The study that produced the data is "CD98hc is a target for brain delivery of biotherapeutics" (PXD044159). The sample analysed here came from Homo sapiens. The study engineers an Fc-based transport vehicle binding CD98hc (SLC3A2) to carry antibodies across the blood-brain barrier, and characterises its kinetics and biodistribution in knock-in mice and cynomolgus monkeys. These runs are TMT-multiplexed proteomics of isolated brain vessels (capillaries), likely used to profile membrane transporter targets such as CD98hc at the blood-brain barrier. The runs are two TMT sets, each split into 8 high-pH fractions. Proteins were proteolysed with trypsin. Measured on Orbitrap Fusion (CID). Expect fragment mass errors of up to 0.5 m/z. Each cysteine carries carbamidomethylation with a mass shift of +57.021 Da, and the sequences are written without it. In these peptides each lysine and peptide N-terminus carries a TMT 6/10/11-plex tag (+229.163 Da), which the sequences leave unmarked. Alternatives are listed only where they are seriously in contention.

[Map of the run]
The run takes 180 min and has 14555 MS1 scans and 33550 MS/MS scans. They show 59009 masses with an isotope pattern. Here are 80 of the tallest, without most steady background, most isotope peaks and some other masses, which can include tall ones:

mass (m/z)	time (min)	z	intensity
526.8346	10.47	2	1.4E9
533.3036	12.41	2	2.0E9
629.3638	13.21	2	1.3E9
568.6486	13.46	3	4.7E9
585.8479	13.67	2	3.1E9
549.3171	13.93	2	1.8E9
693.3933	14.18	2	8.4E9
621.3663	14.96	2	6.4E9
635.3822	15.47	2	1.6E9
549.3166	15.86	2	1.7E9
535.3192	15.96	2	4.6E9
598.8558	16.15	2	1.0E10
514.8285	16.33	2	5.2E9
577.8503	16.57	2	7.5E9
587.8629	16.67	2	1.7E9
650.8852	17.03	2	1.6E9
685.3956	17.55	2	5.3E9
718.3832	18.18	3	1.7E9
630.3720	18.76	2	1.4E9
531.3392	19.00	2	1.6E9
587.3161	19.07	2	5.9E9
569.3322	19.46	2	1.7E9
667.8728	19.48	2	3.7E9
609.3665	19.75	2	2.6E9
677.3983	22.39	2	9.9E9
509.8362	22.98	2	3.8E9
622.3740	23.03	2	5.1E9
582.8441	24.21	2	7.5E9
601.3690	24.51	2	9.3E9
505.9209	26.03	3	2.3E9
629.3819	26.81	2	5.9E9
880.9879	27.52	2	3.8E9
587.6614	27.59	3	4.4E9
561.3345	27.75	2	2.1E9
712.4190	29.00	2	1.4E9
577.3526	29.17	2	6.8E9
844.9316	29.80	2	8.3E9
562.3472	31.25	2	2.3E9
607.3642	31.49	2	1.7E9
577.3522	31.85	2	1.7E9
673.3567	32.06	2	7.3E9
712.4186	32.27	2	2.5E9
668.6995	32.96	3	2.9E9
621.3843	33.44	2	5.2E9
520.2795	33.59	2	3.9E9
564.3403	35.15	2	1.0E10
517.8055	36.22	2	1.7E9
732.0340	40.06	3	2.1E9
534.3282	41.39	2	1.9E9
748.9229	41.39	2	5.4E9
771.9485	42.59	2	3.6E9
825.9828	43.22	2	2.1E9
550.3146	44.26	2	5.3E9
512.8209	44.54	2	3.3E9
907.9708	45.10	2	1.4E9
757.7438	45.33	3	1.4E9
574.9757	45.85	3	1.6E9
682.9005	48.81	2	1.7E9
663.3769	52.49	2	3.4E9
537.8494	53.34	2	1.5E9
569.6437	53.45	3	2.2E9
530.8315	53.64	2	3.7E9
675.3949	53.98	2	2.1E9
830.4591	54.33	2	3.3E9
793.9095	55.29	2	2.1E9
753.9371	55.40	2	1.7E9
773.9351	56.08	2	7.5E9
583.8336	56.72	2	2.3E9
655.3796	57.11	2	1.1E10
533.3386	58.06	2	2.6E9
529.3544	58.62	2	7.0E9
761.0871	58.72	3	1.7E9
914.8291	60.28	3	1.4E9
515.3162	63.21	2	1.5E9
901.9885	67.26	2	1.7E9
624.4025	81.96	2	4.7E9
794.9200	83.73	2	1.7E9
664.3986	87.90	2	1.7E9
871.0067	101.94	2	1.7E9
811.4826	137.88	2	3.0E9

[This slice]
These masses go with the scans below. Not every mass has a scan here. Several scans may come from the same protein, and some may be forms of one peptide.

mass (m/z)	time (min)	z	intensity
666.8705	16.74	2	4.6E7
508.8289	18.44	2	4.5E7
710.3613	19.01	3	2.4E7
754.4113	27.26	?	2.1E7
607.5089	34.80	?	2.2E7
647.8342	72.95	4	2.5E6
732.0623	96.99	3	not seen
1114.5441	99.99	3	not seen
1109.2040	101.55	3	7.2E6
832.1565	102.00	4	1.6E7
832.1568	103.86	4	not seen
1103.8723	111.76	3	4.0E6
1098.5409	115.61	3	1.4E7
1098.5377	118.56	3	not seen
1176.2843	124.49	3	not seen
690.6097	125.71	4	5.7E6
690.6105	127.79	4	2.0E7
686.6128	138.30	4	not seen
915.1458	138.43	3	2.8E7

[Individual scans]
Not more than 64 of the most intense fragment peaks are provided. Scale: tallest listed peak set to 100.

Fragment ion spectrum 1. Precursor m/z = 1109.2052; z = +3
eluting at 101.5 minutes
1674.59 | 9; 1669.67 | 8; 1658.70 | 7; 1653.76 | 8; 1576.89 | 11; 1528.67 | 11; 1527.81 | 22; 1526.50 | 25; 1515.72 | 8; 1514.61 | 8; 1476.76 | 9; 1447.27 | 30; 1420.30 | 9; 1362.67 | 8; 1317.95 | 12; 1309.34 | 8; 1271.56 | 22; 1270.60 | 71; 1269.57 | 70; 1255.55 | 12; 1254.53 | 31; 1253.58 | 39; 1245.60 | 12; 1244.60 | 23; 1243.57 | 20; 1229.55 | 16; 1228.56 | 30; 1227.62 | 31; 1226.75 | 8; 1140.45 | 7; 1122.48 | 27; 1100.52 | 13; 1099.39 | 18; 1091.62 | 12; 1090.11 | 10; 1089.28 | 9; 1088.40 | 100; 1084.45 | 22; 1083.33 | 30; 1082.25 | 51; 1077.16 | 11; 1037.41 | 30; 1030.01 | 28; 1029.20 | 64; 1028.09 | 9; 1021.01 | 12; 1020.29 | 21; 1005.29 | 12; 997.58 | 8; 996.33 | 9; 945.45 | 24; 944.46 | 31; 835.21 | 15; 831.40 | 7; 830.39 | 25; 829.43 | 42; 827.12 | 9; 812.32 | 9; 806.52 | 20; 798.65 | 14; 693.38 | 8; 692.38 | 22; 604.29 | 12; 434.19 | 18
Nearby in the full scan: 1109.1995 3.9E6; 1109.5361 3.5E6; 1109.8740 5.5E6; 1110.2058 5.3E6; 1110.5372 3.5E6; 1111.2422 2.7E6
Top candidate: GFP[+15.9949]GPP[+15.9949]GPDGLP[+15.9949]GSM[+15.9949]GPP[+15.9949]GTP[+15.9949]SVDHGFLVTR
Assignment confidence: very weak
Also possible: GFP[+15.9949]GPP[+15.9949]GP[+15.9949]DGLP[+15.9949]GSMGPP[+15.9949]GTP[+15.9949]SVDHGFLVTR, very weak
Peak annotations under the best match: {"y7": 829.43, "b11": 1253.58, "y8": 944.46, "b11 iso1": 1254.53, "y20^2": 1037.41, "b10-18 or y22^2": 1122.48, "y7 iso1": 830.39, "y8 iso1": 945.45, "y6": 692.38, "y15^2": 806.52, "y11": 1243.57, "b2": 434.19, "y16^2": 835.21, "b25^2": 1317.95, "b4": 604.29, "y20-18^2": 1028.09, "y14": 1514.61, "y6 iso1": 693.38, "y14 iso1": 1515.72, "b10": 1140.45}

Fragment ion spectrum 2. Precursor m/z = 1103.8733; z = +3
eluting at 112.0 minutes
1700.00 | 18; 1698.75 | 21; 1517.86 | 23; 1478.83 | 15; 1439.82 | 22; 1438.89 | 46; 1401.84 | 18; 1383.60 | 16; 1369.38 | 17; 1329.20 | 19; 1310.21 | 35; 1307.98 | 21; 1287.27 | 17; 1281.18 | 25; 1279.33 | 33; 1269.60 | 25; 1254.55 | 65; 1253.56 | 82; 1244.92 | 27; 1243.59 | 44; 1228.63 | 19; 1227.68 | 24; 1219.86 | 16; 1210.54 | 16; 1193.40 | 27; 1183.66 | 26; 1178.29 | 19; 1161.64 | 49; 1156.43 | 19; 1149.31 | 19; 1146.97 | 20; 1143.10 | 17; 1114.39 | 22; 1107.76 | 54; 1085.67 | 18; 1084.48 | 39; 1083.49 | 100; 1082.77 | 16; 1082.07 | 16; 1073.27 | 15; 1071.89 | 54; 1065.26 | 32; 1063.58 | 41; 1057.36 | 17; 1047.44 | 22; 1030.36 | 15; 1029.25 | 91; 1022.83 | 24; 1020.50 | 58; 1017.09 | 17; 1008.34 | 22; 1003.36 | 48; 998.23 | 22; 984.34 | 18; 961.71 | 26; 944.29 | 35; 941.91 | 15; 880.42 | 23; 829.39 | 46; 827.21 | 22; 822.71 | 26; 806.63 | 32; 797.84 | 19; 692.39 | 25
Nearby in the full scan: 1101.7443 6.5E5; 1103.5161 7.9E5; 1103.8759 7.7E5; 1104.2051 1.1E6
Top candidate: GFP[+15.9949]GPP[+15.9949]GPDGLP[+15.9949]GSMGPP[+15.9949]GTP[+15.9949]SVDHGFLVTR
Assignment confidence: very weak
Peak annotations: {"b9": 1083.49, "y20^2": 1029.25, "b11": 1253.56, "b11 iso1": 1254.55, "y7": 829.39, "y29^2": 1438.89, "y11": 1243.59, "b9 iso1": 1084.48, "y8 or y18^2": 944.29, "y15^2": 806.63, "b23^2": 1183.66, "y6": 692.39, "b29^2": 1517.86, "b16": 1698.75, "b26-18^2": 1329.20, "y13-18": 1383.60}

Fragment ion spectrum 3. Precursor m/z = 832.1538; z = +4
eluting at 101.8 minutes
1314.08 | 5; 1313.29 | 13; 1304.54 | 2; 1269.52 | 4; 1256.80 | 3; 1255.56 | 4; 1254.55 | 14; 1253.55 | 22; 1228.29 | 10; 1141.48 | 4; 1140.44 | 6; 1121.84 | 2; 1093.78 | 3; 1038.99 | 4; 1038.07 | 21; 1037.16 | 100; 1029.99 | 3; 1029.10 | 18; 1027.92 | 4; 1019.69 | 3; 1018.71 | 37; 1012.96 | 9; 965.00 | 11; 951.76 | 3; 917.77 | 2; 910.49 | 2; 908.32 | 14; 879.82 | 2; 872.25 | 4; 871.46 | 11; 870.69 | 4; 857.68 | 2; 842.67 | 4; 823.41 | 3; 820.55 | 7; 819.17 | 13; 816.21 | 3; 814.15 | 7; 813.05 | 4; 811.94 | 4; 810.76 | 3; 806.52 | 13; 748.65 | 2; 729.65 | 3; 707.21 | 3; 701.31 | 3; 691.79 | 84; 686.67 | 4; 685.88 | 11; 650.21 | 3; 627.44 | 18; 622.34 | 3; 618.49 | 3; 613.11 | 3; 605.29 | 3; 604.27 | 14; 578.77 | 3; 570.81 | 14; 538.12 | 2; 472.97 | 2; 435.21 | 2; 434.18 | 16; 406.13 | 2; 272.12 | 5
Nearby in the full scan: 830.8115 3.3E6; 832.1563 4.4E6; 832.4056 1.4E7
Top candidate: GFP[+15.9949]GPP[+15.9949]GPDGLP[+15.9949]GSM[+15.9949]GPP[+15.9949]GTP[+15.9949]SVDHGFLVTR
Assignment confidence: very weak
Peak annotations: {"y20^2": 1037.16, "y20^3": 691.79, "b11": 1253.55, "b11^2": 627.44, "b2": 434.18, "b4": 604.27, "y17^2 or y27^3": 908.32, "b11 iso1": 1254.55, "b10^2": 570.81, "y15^2": 806.52, "y26^2": 1313.29, "y24^3": 819.17, "y20-18^3 or y20-17^3": 685.88, "y29^3": 965.00, "b7": 871.46, "y24^2": 1228.29, "b10": 1140.44, "y20-18^2": 1027.92, "b10 iso1": 1141.48, "b4 iso1": 605.29, "y11^2": 622.34, "b5": 701.31, "b2 iso1": 435.21}

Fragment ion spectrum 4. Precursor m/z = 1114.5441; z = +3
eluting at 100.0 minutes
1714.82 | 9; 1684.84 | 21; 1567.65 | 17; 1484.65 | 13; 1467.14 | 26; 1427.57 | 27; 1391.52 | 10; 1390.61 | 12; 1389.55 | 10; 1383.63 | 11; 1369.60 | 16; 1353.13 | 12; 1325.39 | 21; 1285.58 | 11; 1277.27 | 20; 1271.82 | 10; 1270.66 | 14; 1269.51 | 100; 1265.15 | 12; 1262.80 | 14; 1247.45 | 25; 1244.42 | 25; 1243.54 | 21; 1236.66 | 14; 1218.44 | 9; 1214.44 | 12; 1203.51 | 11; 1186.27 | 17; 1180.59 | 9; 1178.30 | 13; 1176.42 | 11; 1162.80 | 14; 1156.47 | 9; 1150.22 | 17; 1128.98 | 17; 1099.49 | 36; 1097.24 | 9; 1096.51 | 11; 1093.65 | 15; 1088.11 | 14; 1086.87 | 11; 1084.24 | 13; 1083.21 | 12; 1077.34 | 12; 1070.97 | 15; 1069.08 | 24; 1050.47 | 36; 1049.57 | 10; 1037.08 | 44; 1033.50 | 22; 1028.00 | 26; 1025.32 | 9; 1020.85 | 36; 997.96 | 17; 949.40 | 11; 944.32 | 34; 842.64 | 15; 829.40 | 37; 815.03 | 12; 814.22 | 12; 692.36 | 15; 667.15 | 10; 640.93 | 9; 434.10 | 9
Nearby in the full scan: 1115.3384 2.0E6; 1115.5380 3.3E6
Top candidate: GFP[+15.9949]GP[+15.9949]P[+15.9949]GPDGLP[+15.9949]GSMGP[+15.9949]P[+15.9949]GTP[+15.9949]SVDHGFLVTR
Assignment confidence: very weak
Also possible: GFP[+15.9949]GPP[+15.9949]GP[+15.9949]DGLP[+15.9949]GSMGP[+15.9949]P[+15.9949]GTP[+15.9949]SVDHGFLVTR, very weak
Peak annotations under the best match: {"b11": 1269.51, "y20^2": 1037.08, "y7": 829.40, "b9": 1099.49, "b20^2": 1050.47, "y8": 944.32, "b27^2": 1427.57, "y20-18^2": 1028.00, "y11": 1243.54, "b25^2": 1325.39, "y16": 1684.84, "b22^2": 1150.22, "y27^2": 1369.60, "y6": 692.36, "y21^2": 1093.65, "b11 iso1": 1270.66, "b28^2": 1484.65, "y15^2": 814.22, "y13-18": 1383.63, "b10": 1156.47, "b2": 434.10, "b16": 1714.82}

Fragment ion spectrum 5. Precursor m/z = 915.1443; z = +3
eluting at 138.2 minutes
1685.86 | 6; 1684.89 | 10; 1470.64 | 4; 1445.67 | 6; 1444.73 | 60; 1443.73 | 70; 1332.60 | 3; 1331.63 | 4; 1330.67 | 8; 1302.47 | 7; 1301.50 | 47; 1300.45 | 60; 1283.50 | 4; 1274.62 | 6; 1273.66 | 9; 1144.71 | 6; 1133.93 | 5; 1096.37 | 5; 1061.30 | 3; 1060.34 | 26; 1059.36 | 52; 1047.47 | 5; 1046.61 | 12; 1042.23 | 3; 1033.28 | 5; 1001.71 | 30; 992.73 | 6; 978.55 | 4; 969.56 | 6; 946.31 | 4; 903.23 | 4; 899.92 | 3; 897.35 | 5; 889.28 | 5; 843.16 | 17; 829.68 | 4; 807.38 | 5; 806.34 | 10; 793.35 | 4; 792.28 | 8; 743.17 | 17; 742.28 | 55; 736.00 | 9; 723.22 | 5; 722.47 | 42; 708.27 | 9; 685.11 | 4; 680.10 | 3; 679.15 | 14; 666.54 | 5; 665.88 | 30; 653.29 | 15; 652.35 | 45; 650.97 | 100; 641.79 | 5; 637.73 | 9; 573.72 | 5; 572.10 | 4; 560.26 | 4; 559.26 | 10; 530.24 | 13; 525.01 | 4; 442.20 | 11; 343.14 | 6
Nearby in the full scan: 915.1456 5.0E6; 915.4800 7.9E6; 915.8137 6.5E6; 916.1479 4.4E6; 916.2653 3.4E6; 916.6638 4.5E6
Top candidate: IVPLPGPP[+15.9949]GAEGLPGSP[+15.9949]GFP[+15.9949]GPQGDR
Assignment confidence: moderate
Peak annotations: {"y13^2": 650.97, "b13": 1443.73, "y13": 1300.45, "b13 iso1": 1444.73, "y7": 742.28, "y10": 1059.36, "y13 iso1": 1301.50, "b4": 652.35, "b13^2": 722.47, "b19^2": 1001.71, "b12^2": 665.88, "y10 iso1": 1060.34, "y7 iso1": 743.17, "b16^2": 843.16, "b4 iso1": 653.29, "y10^2": 530.24, "y22^2": 1046.61, "b2": 442.20, "b6": 806.34, "b16": 1684.89, "b11^2": 637.73, "b11": 1273.66, "y15^2": 736.00, "b12": 1330.67, "y20^2": 969.56, "b16 iso1": 1685.86, "b1": 343.14, "b10": 1144.71, "b11 iso1": 1274.62, "y8": 889.28, "b6 iso1": 807.38, "y11^2": 573.72, "y13-18^2": 641.79, "y5": 572.10, "y13-17": 1283.50, "b12 iso1": 1331.63, "y15": 1470.64, "y9": 946.31}

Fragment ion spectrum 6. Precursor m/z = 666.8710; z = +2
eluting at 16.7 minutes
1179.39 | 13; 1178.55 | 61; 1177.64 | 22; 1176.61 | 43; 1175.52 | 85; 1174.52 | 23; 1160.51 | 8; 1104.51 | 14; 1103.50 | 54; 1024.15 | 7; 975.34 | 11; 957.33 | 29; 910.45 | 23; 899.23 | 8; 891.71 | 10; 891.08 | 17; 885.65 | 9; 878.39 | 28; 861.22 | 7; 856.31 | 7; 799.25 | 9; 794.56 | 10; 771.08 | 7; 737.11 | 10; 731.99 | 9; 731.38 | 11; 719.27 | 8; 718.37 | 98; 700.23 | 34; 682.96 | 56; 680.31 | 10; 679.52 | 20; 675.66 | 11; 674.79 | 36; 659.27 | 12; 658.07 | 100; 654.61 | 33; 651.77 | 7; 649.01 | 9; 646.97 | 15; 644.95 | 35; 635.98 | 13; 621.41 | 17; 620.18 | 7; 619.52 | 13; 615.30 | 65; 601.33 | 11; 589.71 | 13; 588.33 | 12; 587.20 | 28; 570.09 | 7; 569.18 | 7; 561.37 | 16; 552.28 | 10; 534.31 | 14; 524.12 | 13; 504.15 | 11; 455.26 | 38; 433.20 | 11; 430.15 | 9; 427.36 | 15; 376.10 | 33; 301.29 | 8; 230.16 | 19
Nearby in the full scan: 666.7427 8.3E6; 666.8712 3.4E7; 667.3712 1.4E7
Top candidate: PQCPSGTK
Assignment confidence: very strong
Peak annotations: {"p-18^2": 658.07, "y5": 718.37, "b3": 615.30, "b2": 455.26, "y1": 376.10, "b7": 957.33, "a3": 587.20, "y6": 878.39, "y4": 621.41, "a2": 427.36, "y3": 534.31, "b5": 799.25, "y5 iso1": 719.27, "b6": 856.31}

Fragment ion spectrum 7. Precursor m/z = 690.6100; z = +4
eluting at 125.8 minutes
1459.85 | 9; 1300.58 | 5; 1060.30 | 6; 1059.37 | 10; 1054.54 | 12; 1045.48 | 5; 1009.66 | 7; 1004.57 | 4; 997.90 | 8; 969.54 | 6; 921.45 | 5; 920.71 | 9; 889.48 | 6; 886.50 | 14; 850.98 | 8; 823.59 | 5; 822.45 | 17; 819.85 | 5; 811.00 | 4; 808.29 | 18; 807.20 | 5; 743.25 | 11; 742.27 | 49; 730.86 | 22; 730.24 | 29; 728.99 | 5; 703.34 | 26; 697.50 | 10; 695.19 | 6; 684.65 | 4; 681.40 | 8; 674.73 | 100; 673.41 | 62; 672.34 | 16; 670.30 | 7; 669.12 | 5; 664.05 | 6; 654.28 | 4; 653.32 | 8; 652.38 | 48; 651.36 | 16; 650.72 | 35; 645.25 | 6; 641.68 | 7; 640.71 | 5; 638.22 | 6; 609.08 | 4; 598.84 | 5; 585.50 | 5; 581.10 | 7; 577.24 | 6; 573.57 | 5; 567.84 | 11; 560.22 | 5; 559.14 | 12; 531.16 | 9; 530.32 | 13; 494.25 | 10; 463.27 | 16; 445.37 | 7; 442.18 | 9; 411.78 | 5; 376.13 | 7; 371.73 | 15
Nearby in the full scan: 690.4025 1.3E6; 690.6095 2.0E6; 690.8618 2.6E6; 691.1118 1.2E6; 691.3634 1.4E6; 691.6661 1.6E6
Top candidate: IVPLP[+15.9949]GPP[+15.9949]GAEGLPGSP[+15.9949]GFP[+15.9949]GPQGDR
Assignment confidence: very weak
Peak annotations: {"y7": 742.27, "b4": 652.38, "y13^2": 650.72, "b13^2": 730.24, "b6": 822.45, "y7^2": 371.73, "y10^2": 530.32, "y22^2": 1054.54, "y7 iso1": 743.25, "y10": 1059.37, "b2": 442.18, "y19^2": 920.71, "b13": 1459.85, "b4 iso1": 653.32, "b16^2": 850.98, "y21^2": 997.90, "b19^2": 1009.66, "y13-18^2": 641.68, "y20^2": 969.54, "y10 iso1": 1060.30, "y8": 889.48, "y13": 1300.58, "y22-18^2": 1045.48, "b6 iso1": 823.59, "a8": 1004.57}

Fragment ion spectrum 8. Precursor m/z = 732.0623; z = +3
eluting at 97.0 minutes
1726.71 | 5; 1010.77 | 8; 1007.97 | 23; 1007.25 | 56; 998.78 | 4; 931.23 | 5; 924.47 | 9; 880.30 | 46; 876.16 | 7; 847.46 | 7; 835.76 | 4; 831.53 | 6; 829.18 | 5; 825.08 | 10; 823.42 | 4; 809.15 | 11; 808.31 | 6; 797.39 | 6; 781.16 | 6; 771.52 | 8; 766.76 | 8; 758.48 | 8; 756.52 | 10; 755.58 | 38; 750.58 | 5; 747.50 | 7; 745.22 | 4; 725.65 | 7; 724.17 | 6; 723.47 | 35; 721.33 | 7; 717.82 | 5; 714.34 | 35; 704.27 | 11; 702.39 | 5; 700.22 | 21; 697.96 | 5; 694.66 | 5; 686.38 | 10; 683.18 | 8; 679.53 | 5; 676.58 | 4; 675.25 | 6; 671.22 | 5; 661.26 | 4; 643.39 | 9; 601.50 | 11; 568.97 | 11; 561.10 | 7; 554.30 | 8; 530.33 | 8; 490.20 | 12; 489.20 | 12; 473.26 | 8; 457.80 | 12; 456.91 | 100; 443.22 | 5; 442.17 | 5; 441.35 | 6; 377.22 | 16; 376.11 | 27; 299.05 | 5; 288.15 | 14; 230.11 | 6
Top candidate: no confident match

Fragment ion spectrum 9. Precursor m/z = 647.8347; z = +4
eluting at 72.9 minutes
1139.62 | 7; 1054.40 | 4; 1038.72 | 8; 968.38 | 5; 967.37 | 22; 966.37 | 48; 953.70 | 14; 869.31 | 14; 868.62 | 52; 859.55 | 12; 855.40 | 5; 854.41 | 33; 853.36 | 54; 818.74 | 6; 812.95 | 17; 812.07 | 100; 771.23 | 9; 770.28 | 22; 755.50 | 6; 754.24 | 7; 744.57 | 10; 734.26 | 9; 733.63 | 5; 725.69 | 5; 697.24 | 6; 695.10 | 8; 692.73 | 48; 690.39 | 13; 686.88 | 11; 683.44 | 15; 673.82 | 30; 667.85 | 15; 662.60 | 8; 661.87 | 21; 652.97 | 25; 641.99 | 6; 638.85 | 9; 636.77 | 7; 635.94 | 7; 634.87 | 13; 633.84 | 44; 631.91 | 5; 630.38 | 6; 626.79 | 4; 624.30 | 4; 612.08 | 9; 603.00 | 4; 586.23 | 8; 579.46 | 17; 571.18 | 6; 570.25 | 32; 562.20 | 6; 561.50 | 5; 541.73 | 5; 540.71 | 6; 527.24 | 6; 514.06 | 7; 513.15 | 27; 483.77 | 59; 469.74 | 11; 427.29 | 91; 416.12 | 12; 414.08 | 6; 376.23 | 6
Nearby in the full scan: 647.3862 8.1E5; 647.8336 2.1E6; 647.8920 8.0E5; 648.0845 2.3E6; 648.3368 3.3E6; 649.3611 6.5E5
Top candidate: GEP[+15.9949]GPP[+15.9949]GLP[+15.9949]GSVGSP[+15.9949]GVP[+15.9949]GIGPP[+15.9949]GAR
Assignment confidence: very weak
Peak annotations: {"y18^2": 812.07, "y9^2 or b7^2": 427.29, "b8^2": 483.77, "y9 or b7": 853.36, "y19^2 or b17^2": 868.62, "b8": 966.37, "y14^2": 633.84, "y6": 570.25, "y5": 513.15, "b8 iso1": 967.37, "b12^2": 661.87, "y15^2 or y7": 683.44, "y21^2 or b19^2": 953.70, "b13^2": 690.39, "y4 or b2": 416.12, "b17-18^2 or y19-18^2": 859.55, "b14^2": 734.26, "b21^2": 1038.72, "b4": 586.23, "y5 iso1": 514.06, "y17^2": 755.50, "y6 iso1": 571.18}

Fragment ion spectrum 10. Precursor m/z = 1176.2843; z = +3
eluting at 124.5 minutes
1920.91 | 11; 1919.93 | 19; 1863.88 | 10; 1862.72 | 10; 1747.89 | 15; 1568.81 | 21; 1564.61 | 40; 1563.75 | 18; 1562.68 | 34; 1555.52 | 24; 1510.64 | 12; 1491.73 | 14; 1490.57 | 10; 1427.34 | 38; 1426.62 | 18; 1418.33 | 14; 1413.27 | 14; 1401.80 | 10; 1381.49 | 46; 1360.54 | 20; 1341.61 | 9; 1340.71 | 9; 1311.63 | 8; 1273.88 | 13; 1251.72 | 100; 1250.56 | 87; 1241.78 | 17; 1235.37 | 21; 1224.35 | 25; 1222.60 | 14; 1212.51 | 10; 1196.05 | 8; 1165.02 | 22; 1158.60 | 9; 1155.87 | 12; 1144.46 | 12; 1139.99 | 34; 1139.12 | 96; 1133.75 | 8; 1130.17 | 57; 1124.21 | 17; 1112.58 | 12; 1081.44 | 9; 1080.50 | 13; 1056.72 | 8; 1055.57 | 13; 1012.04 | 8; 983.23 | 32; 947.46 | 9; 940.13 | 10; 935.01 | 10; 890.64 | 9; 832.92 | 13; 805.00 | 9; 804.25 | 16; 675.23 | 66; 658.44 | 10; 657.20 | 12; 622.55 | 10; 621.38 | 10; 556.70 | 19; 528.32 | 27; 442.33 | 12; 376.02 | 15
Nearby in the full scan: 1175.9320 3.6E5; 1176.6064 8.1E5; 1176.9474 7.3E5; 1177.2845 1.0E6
Top candidate: GIP[+15.9949]GPVGEQGLP[+15.9949]GAAGQDGPP[+15.9949]GPMGP[+15.9949]P[+15.9949]GLP[+15.9949]GLK
Assignment confidence: weak
Peak annotations: {"y22^2": 1139.12, "b11": 1250.56, "y22-18^2": 1130.17, "y27^2": 1381.49, "y31^2": 1564.61, "b15": 1562.68, "y18^2": 983.23, "y8^2 or y3-18": 528.32, "y24^2": 1224.35, "b19": 1919.93, "y9^2": 556.70, "b15 iso1": 1563.75, "y14^2": 804.25, "y1": 376.02, "b17": 1747.89, "a11": 1222.60, "b14": 1491.73, "y15^2": 832.92, "b9": 1080.50, "y8": 1055.57, "y13": 1510.64, "y9": 1112.58, "b19 iso1": 1920.91, "b18": 1862.72, "b18 iso1": 1863.88, "y10^2": 622.55, "y11": 1340.71, "y11 iso1": 1341.61, "b9 iso1": 1081.44, "y16^2": 890.64, "b23-18^2": 1133.75, "y8 iso1": 1056.72, "y23^2": 1196.05}

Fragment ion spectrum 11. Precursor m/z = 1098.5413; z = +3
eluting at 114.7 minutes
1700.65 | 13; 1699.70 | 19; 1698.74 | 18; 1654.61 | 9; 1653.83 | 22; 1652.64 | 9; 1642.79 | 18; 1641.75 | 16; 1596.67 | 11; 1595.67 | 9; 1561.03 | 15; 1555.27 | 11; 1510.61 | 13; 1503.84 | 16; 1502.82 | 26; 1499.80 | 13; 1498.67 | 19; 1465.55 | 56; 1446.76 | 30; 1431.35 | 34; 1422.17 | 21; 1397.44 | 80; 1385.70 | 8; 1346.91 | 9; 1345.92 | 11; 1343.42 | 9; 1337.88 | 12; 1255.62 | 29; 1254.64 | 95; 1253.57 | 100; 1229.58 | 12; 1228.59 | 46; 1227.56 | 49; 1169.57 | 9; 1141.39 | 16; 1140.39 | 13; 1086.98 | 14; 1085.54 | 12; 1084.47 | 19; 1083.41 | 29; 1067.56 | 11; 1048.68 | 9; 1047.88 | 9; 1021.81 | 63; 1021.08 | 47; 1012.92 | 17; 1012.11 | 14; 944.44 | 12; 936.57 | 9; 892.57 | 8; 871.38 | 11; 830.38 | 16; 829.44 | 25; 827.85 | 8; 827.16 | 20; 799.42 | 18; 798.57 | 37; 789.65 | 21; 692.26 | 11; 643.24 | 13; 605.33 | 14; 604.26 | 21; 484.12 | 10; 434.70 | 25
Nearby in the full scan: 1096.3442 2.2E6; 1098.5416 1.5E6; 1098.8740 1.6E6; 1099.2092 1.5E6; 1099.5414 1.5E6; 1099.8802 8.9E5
Top candidate: GFP[+15.9949]GPP[+15.9949]GPDGLP[+15.9949]GSMGPP[+15.9949]GTPSVDHGFLVTR
Assignment confidence: moderate
Peak annotations: {"b11": 1253.57, "b11 iso1": 1254.64, "y11": 1227.56, "y20^2": 1021.08, "y11 iso1": 1228.59, "y15^2": 798.57, "b9": 1083.41, "y7": 829.44, "b4": 604.26, "y16^2": 827.16, "b16 iso1": 1699.70, "b9 iso1": 1084.47, "y14": 1498.67, "b15 iso1": 1642.79, "b16": 1698.74, "b15": 1641.75, "y7 iso1": 830.38, "y20-18^2": 1012.11, "y14 iso1": 1499.80, "b14": 1510.61, "b10": 1140.39, "y8": 944.44, "y27^2": 1345.92, "y6": 692.26, "b7": 871.38, "y16": 1652.64, "y15": 1595.67, "y13": 1385.70, "y17^2": 892.57}

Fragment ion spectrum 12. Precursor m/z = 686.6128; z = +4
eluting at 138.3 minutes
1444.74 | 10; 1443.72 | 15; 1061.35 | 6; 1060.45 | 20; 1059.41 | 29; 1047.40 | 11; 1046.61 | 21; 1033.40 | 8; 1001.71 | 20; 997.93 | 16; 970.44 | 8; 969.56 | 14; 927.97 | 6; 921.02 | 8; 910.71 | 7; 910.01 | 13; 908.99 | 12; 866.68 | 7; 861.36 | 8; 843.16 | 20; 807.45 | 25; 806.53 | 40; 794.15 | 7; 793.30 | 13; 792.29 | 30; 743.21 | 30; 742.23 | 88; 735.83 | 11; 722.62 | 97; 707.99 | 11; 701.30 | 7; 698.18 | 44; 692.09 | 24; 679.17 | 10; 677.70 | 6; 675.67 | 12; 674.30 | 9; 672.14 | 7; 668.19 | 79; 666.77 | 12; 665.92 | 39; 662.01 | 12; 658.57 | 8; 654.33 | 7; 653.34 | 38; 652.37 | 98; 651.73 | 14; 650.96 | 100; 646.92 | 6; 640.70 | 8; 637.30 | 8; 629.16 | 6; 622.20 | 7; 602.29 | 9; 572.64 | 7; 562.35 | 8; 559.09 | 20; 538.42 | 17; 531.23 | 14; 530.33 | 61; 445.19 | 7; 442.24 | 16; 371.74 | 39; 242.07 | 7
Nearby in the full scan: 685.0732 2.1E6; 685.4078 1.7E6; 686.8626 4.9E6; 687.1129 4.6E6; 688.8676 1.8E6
Top candidate: IVPLPGPP[+15.9949]GAEGLPGSP[+15.9949]GFP[+15.9949]GPQGDR
Assignment confidence: moderate
Peak annotations: {"y13^2": 650.96, "b4": 652.37, "b13^2": 722.62, "y7": 742.23, "y10^2": 530.33, "b6": 806.53, "b12^2": 665.92, "y7^2": 371.74, "b4 iso1": 653.34, "y7 iso1": 743.21, "y10": 1059.41, "b6 iso1": 807.45, "y22^2": 1046.61, "b16^2": 843.16, "b19^2": 1001.71, "y10 iso1": 1060.45, "b2": 442.24, "y21^2": 997.93, "b13": 1443.72, "y20^2": 969.56, "y15^2": 735.83, "b13 iso1": 1444.74, "y12^2": 602.29, "y19^2": 921.02, "b11^2": 637.30, "y8^2": 445.19, "b18^2": 927.97, "y6": 629.16}

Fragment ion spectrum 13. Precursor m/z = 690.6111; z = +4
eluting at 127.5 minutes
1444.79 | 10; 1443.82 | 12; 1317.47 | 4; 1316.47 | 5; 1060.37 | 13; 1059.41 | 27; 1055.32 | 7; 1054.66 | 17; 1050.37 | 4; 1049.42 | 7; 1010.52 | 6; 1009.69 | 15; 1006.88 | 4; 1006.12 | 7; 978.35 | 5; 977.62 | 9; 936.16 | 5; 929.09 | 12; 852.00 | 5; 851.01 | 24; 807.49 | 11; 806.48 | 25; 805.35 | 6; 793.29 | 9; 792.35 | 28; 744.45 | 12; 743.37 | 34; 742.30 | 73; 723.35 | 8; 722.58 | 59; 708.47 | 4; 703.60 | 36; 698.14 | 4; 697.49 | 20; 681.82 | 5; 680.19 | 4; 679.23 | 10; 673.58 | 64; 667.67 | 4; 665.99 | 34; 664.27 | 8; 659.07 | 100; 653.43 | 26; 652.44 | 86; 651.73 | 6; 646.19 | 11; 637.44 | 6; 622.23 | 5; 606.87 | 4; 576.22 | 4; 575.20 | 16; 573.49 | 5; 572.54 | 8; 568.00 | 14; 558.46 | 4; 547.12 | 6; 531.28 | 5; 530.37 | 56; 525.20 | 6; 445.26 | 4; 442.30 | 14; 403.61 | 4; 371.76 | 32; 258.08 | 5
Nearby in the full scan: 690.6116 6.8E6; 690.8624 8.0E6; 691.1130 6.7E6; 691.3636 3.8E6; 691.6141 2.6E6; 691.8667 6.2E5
Top candidate: IVPLPGPP[+15.9949]GAEGLP[+15.9949]GSP[+15.9949]GFP[+15.9949]GPQGDR
Assignment confidence: very weak
Peak annotations: {"y13^2": 659.07, "b4": 652.44, "y7": 742.30, "b13^2": 722.58, "y10^2": 530.37, "y7 iso1": 743.37, "b12^2": 665.99, "y7^2": 371.76, "y10": 1059.41, "b4 iso1": 653.43, "b6": 806.48, "b16^2": 851.01, "y22^2": 1054.66, "b19^2": 1009.69, "b2": 442.30, "y10 iso1": 1060.37, "b13": 1443.82, "y19^2": 929.09, "b13 iso1": 1444.79, "y20^2": 977.62, "y21^2": 1006.12, "y13": 1316.47, "b18^2": 936.16, "y8^2": 445.26, "y13 iso1": 1317.47}

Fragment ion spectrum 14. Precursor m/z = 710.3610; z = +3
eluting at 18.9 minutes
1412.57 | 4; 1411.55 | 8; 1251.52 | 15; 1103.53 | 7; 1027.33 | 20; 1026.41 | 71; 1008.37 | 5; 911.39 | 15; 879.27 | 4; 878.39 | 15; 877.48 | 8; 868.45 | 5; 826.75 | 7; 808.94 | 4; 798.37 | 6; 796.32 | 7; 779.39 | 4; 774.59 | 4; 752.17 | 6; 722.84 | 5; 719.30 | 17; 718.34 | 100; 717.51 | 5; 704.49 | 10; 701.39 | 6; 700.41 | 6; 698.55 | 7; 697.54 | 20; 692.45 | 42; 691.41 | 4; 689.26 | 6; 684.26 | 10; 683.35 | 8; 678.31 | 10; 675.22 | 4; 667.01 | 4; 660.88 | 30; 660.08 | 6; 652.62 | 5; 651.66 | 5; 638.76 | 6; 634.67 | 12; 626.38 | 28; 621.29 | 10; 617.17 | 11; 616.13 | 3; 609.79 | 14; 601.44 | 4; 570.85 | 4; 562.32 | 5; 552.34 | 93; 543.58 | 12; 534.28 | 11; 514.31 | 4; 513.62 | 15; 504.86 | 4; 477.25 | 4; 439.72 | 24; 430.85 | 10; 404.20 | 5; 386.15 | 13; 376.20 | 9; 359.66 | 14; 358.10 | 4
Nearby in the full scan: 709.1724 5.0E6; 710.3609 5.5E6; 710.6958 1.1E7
Compared with scan 6, the neutral mass is about 796.33 Da heavier. The peaks in common include that scan's y1, y3, y4, y5 and y6. Shifted by that mass: scan 6's b2 to 1251.52 (b9 here), b3 to 1411.55 (b10 here).
Top candidate: HSQTIDDPQCPSGTK
Assignment confidence: very strong
Peak annotations: {"y5": 718.34, "y8^2": 552.34, "b7": 1026.41, "b9^2": 626.38, "y6^2": 439.72, "b10-18^2": 697.54, "b7 iso1": 1027.33, "y5 iso1": 719.30, "b9": 1251.52, "b6": 911.39, "b7^2": 513.62, "y6": 878.39, "y9^2": 609.79, "y5^2": 359.66, "y3": 534.28, "b9-18^2": 617.17, "y4": 621.29, "p-18^3": 704.49, "y1": 376.20, "b10": 1411.55, "b14^2": 877.48, "b4": 683.35, "b5": 796.32, "b13^2": 826.75, "y8": 1103.53, "b12^2": 798.37, "y5-18": 700.41, "b7-18": 1008.37, "b8^2": 562.32, "b14-18^2": 868.45, "b10 iso1": 1412.57, "y2": 477.25, "b5-17": 779.39, "y6 iso1": 879.27, "y1-18": 358.10}

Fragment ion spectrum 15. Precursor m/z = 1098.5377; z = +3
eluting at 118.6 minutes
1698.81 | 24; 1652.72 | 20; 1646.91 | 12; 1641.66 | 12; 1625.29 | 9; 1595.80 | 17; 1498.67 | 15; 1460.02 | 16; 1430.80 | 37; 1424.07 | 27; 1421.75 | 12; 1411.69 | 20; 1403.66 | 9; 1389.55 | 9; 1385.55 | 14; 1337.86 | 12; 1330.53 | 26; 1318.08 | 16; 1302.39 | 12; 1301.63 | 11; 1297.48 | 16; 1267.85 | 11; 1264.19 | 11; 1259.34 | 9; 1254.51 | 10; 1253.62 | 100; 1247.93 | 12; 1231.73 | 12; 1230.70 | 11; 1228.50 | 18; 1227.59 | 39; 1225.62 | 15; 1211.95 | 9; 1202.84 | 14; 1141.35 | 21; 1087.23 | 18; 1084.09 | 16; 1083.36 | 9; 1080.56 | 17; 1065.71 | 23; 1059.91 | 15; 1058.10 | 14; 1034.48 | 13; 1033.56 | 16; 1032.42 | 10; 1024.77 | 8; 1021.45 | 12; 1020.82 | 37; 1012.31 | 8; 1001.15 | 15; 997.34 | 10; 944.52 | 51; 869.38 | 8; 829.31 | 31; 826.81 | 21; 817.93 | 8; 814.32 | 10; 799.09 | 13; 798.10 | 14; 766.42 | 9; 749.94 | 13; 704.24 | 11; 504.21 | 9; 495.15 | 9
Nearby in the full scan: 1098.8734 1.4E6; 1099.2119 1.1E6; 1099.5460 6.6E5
Top candidate: GFP[+15.9949]GPP[+15.9949]GPDGLP[+15.9949]GSMGPP[+15.9949]GTPSVDHGFLVTR
Assignment confidence: moderate
Peak annotations: {"b11": 1253.62, "y8": 944.52, "y11": 1227.59, "y29^2": 1430.80, "y20^2": 1020.82, "y7": 829.31, "b16": 1698.81, "y16^2": 826.81, "y16": 1652.72, "y11 iso1": 1228.50, "y15": 1595.80, "y14": 1498.67, "a11": 1225.62, "y13": 1385.55, "y14^2": 749.94, "y25-18^2": 1231.73, "b15": 1641.66, "b25^2": 1301.63, "b11 iso1": 1254.51, "b6": 814.32, "y24^2": 1211.95, "b27^2": 1403.66, "y16-18^2": 817.93}

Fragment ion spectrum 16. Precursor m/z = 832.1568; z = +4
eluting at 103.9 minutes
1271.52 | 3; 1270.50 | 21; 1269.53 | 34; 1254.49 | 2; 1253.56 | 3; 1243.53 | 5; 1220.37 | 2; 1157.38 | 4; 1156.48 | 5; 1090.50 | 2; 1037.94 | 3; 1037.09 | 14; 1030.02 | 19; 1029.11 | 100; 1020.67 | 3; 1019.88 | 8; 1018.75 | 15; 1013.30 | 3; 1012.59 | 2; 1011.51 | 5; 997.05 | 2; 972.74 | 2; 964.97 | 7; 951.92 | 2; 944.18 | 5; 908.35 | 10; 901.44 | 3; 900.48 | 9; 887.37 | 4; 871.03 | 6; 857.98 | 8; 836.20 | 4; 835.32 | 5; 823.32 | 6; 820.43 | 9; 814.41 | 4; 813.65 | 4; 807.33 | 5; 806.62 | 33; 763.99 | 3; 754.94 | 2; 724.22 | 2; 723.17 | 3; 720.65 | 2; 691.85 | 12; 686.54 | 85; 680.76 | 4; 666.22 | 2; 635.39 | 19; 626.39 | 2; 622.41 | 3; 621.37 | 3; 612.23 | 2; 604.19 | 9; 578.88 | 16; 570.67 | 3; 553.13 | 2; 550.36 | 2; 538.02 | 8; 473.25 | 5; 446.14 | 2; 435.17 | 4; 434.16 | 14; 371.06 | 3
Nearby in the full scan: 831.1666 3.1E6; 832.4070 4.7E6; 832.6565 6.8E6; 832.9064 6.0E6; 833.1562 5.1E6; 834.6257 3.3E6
Top candidate: GFP[+15.9949]GPP[+15.9949]GP[+15.9949]DGLP[+15.9949]GSMGPP[+15.9949]GTP[+15.9949]SVDHGFLVTR
Assignment confidence: very weak
Also possible: GFP[+15.9949]GP[+15.9949]P[+15.9949]GPDGLP[+15.9949]GSMGPP[+15.9949]GTP[+15.9949]SVDHGFLVTR, very weak
Peak annotations under the best match: {"y20^2": 1029.11, "y20^3": 686.54, "b11": 1269.53, "y15^2": 806.62, "b11 iso1": 1270.50, "y5": 635.39, "b10^2": 578.88, "b2": 434.16, "b12^2": 691.85, "y27^3": 908.35, "b15-18^2": 820.43, "b4": 604.19, "y17^2": 900.48, "b16^2": 857.98, "b10": 1156.48, "y11": 1243.53, "b6": 814.41, "b10 iso1": 1157.38, "b2 iso1": 435.17}

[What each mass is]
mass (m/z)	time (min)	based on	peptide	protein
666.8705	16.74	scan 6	PQCPSGTK	COL4A1
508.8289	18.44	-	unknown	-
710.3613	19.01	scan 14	HSQTIDDPQCPSGTK	COL4A1
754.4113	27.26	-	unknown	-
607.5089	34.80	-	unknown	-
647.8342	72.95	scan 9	GEP[+15.9949]GPP[+15.9949]GLP[+15.9949]GSVGSP[+15.9949]GVP[+15.9949]GIGPP[+15.9949]GAR (only a guess)	COL4A1, if the peptide is right
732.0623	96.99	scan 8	unknown	-
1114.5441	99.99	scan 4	GFP[+15.9949]GP[+15.9949]P[+15.9949]GPDGLP[+15.9949]GSMGP[+15.9949]P[+15.9949]GTP[+15.9949]SVDHGFLVTR (only a guess)	COL4A1, if the peptide is right
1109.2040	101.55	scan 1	GFP[+15.9949]GPP[+15.9949]GPDGLP[+15.9949]GSM[+15.9949]GPP[+15.9949]GTP[+15.9949]SVDHGFLVTR (only a guess)	COL4A1, if the peptide is right
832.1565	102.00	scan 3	GFP[+15.9949]GPP[+15.9949]GPDGLP[+15.9949]GSM[+15.9949]GPP[+15.9949]GTP[+15.9949]SVDHGFLVTR (only a guess)	COL4A1, if the peptide is right
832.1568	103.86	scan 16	GFP[+15.9949]GPP[+15.9949]GP[+15.9949]DGLP[+15.9949]GSMGPP[+15.9949]GTP[+15.9949]SVDHGFLVTR (only a guess)	COL4A1, if the peptide is right
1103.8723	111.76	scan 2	GFP[+15.9949]GPP[+15.9949]GPDGLP[+15.9949]GSMGPP[+15.9949]GTP[+15.9949]SVDHGFLVTR (only a guess)	COL4A1, if the peptide is right
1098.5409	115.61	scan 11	GFP[+15.9949]GPP[+15.9949]GPDGLP[+15.9949]GSMGPP[+15.9949]GTPSVDHGFLVTR (uncertain)	COL4A1, if the peptide is right
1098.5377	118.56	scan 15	GFP[+15.9949]GPP[+15.9949]GPDGLP[+15.9949]GSMGPP[+15.9949]GTPSVDHGFLVTR (uncertain)	COL4A1, if the peptide is right
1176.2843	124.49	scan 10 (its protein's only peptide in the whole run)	GIP[+15.9949]GPVGEQGLP[+15.9949]GAAGQDGPP[+15.9949]GPMGP[+15.9949]P[+15.9949]GLP[+15.9949]GLK (uncertain)	COL11A1, if the peptide is right (rests on one peptide)
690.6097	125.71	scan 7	IVPLP[+15.9949]GPP[+15.9949]GAEGLPGSP[+15.9949]GFP[+15.9949]GPQGDR (only a guess)	COL4A1, if the peptide is right
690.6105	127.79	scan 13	IVPLPGPP[+15.9949]GAEGLP[+15.9949]GSP[+15.9949]GFP[+15.9949]GPQGDR (only a guess)	COL4A1, if the peptide is right
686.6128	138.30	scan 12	IVPLPGPP[+15.9949]GAEGLPGSP[+15.9949]GFP[+15.9949]GPQGDR (uncertain)	COL4A1, if the peptide is right
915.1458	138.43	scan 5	IVPLPGPP[+15.9949]GAEGLPGSP[+15.9949]GFP[+15.9949]GPQGDR (uncertain)	COL4A1, if the peptide is right

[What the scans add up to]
- Scans 6 and 14: 2 peptides of Collagen alpha-1(IV) chain (COL4A1, P02462). These scans cover residues 1451-1465 of its 1669 residues. Scans 1, 2, 3, 4, 5, 7, 9, 11, 12, 13, 15 and 16 may belong here too.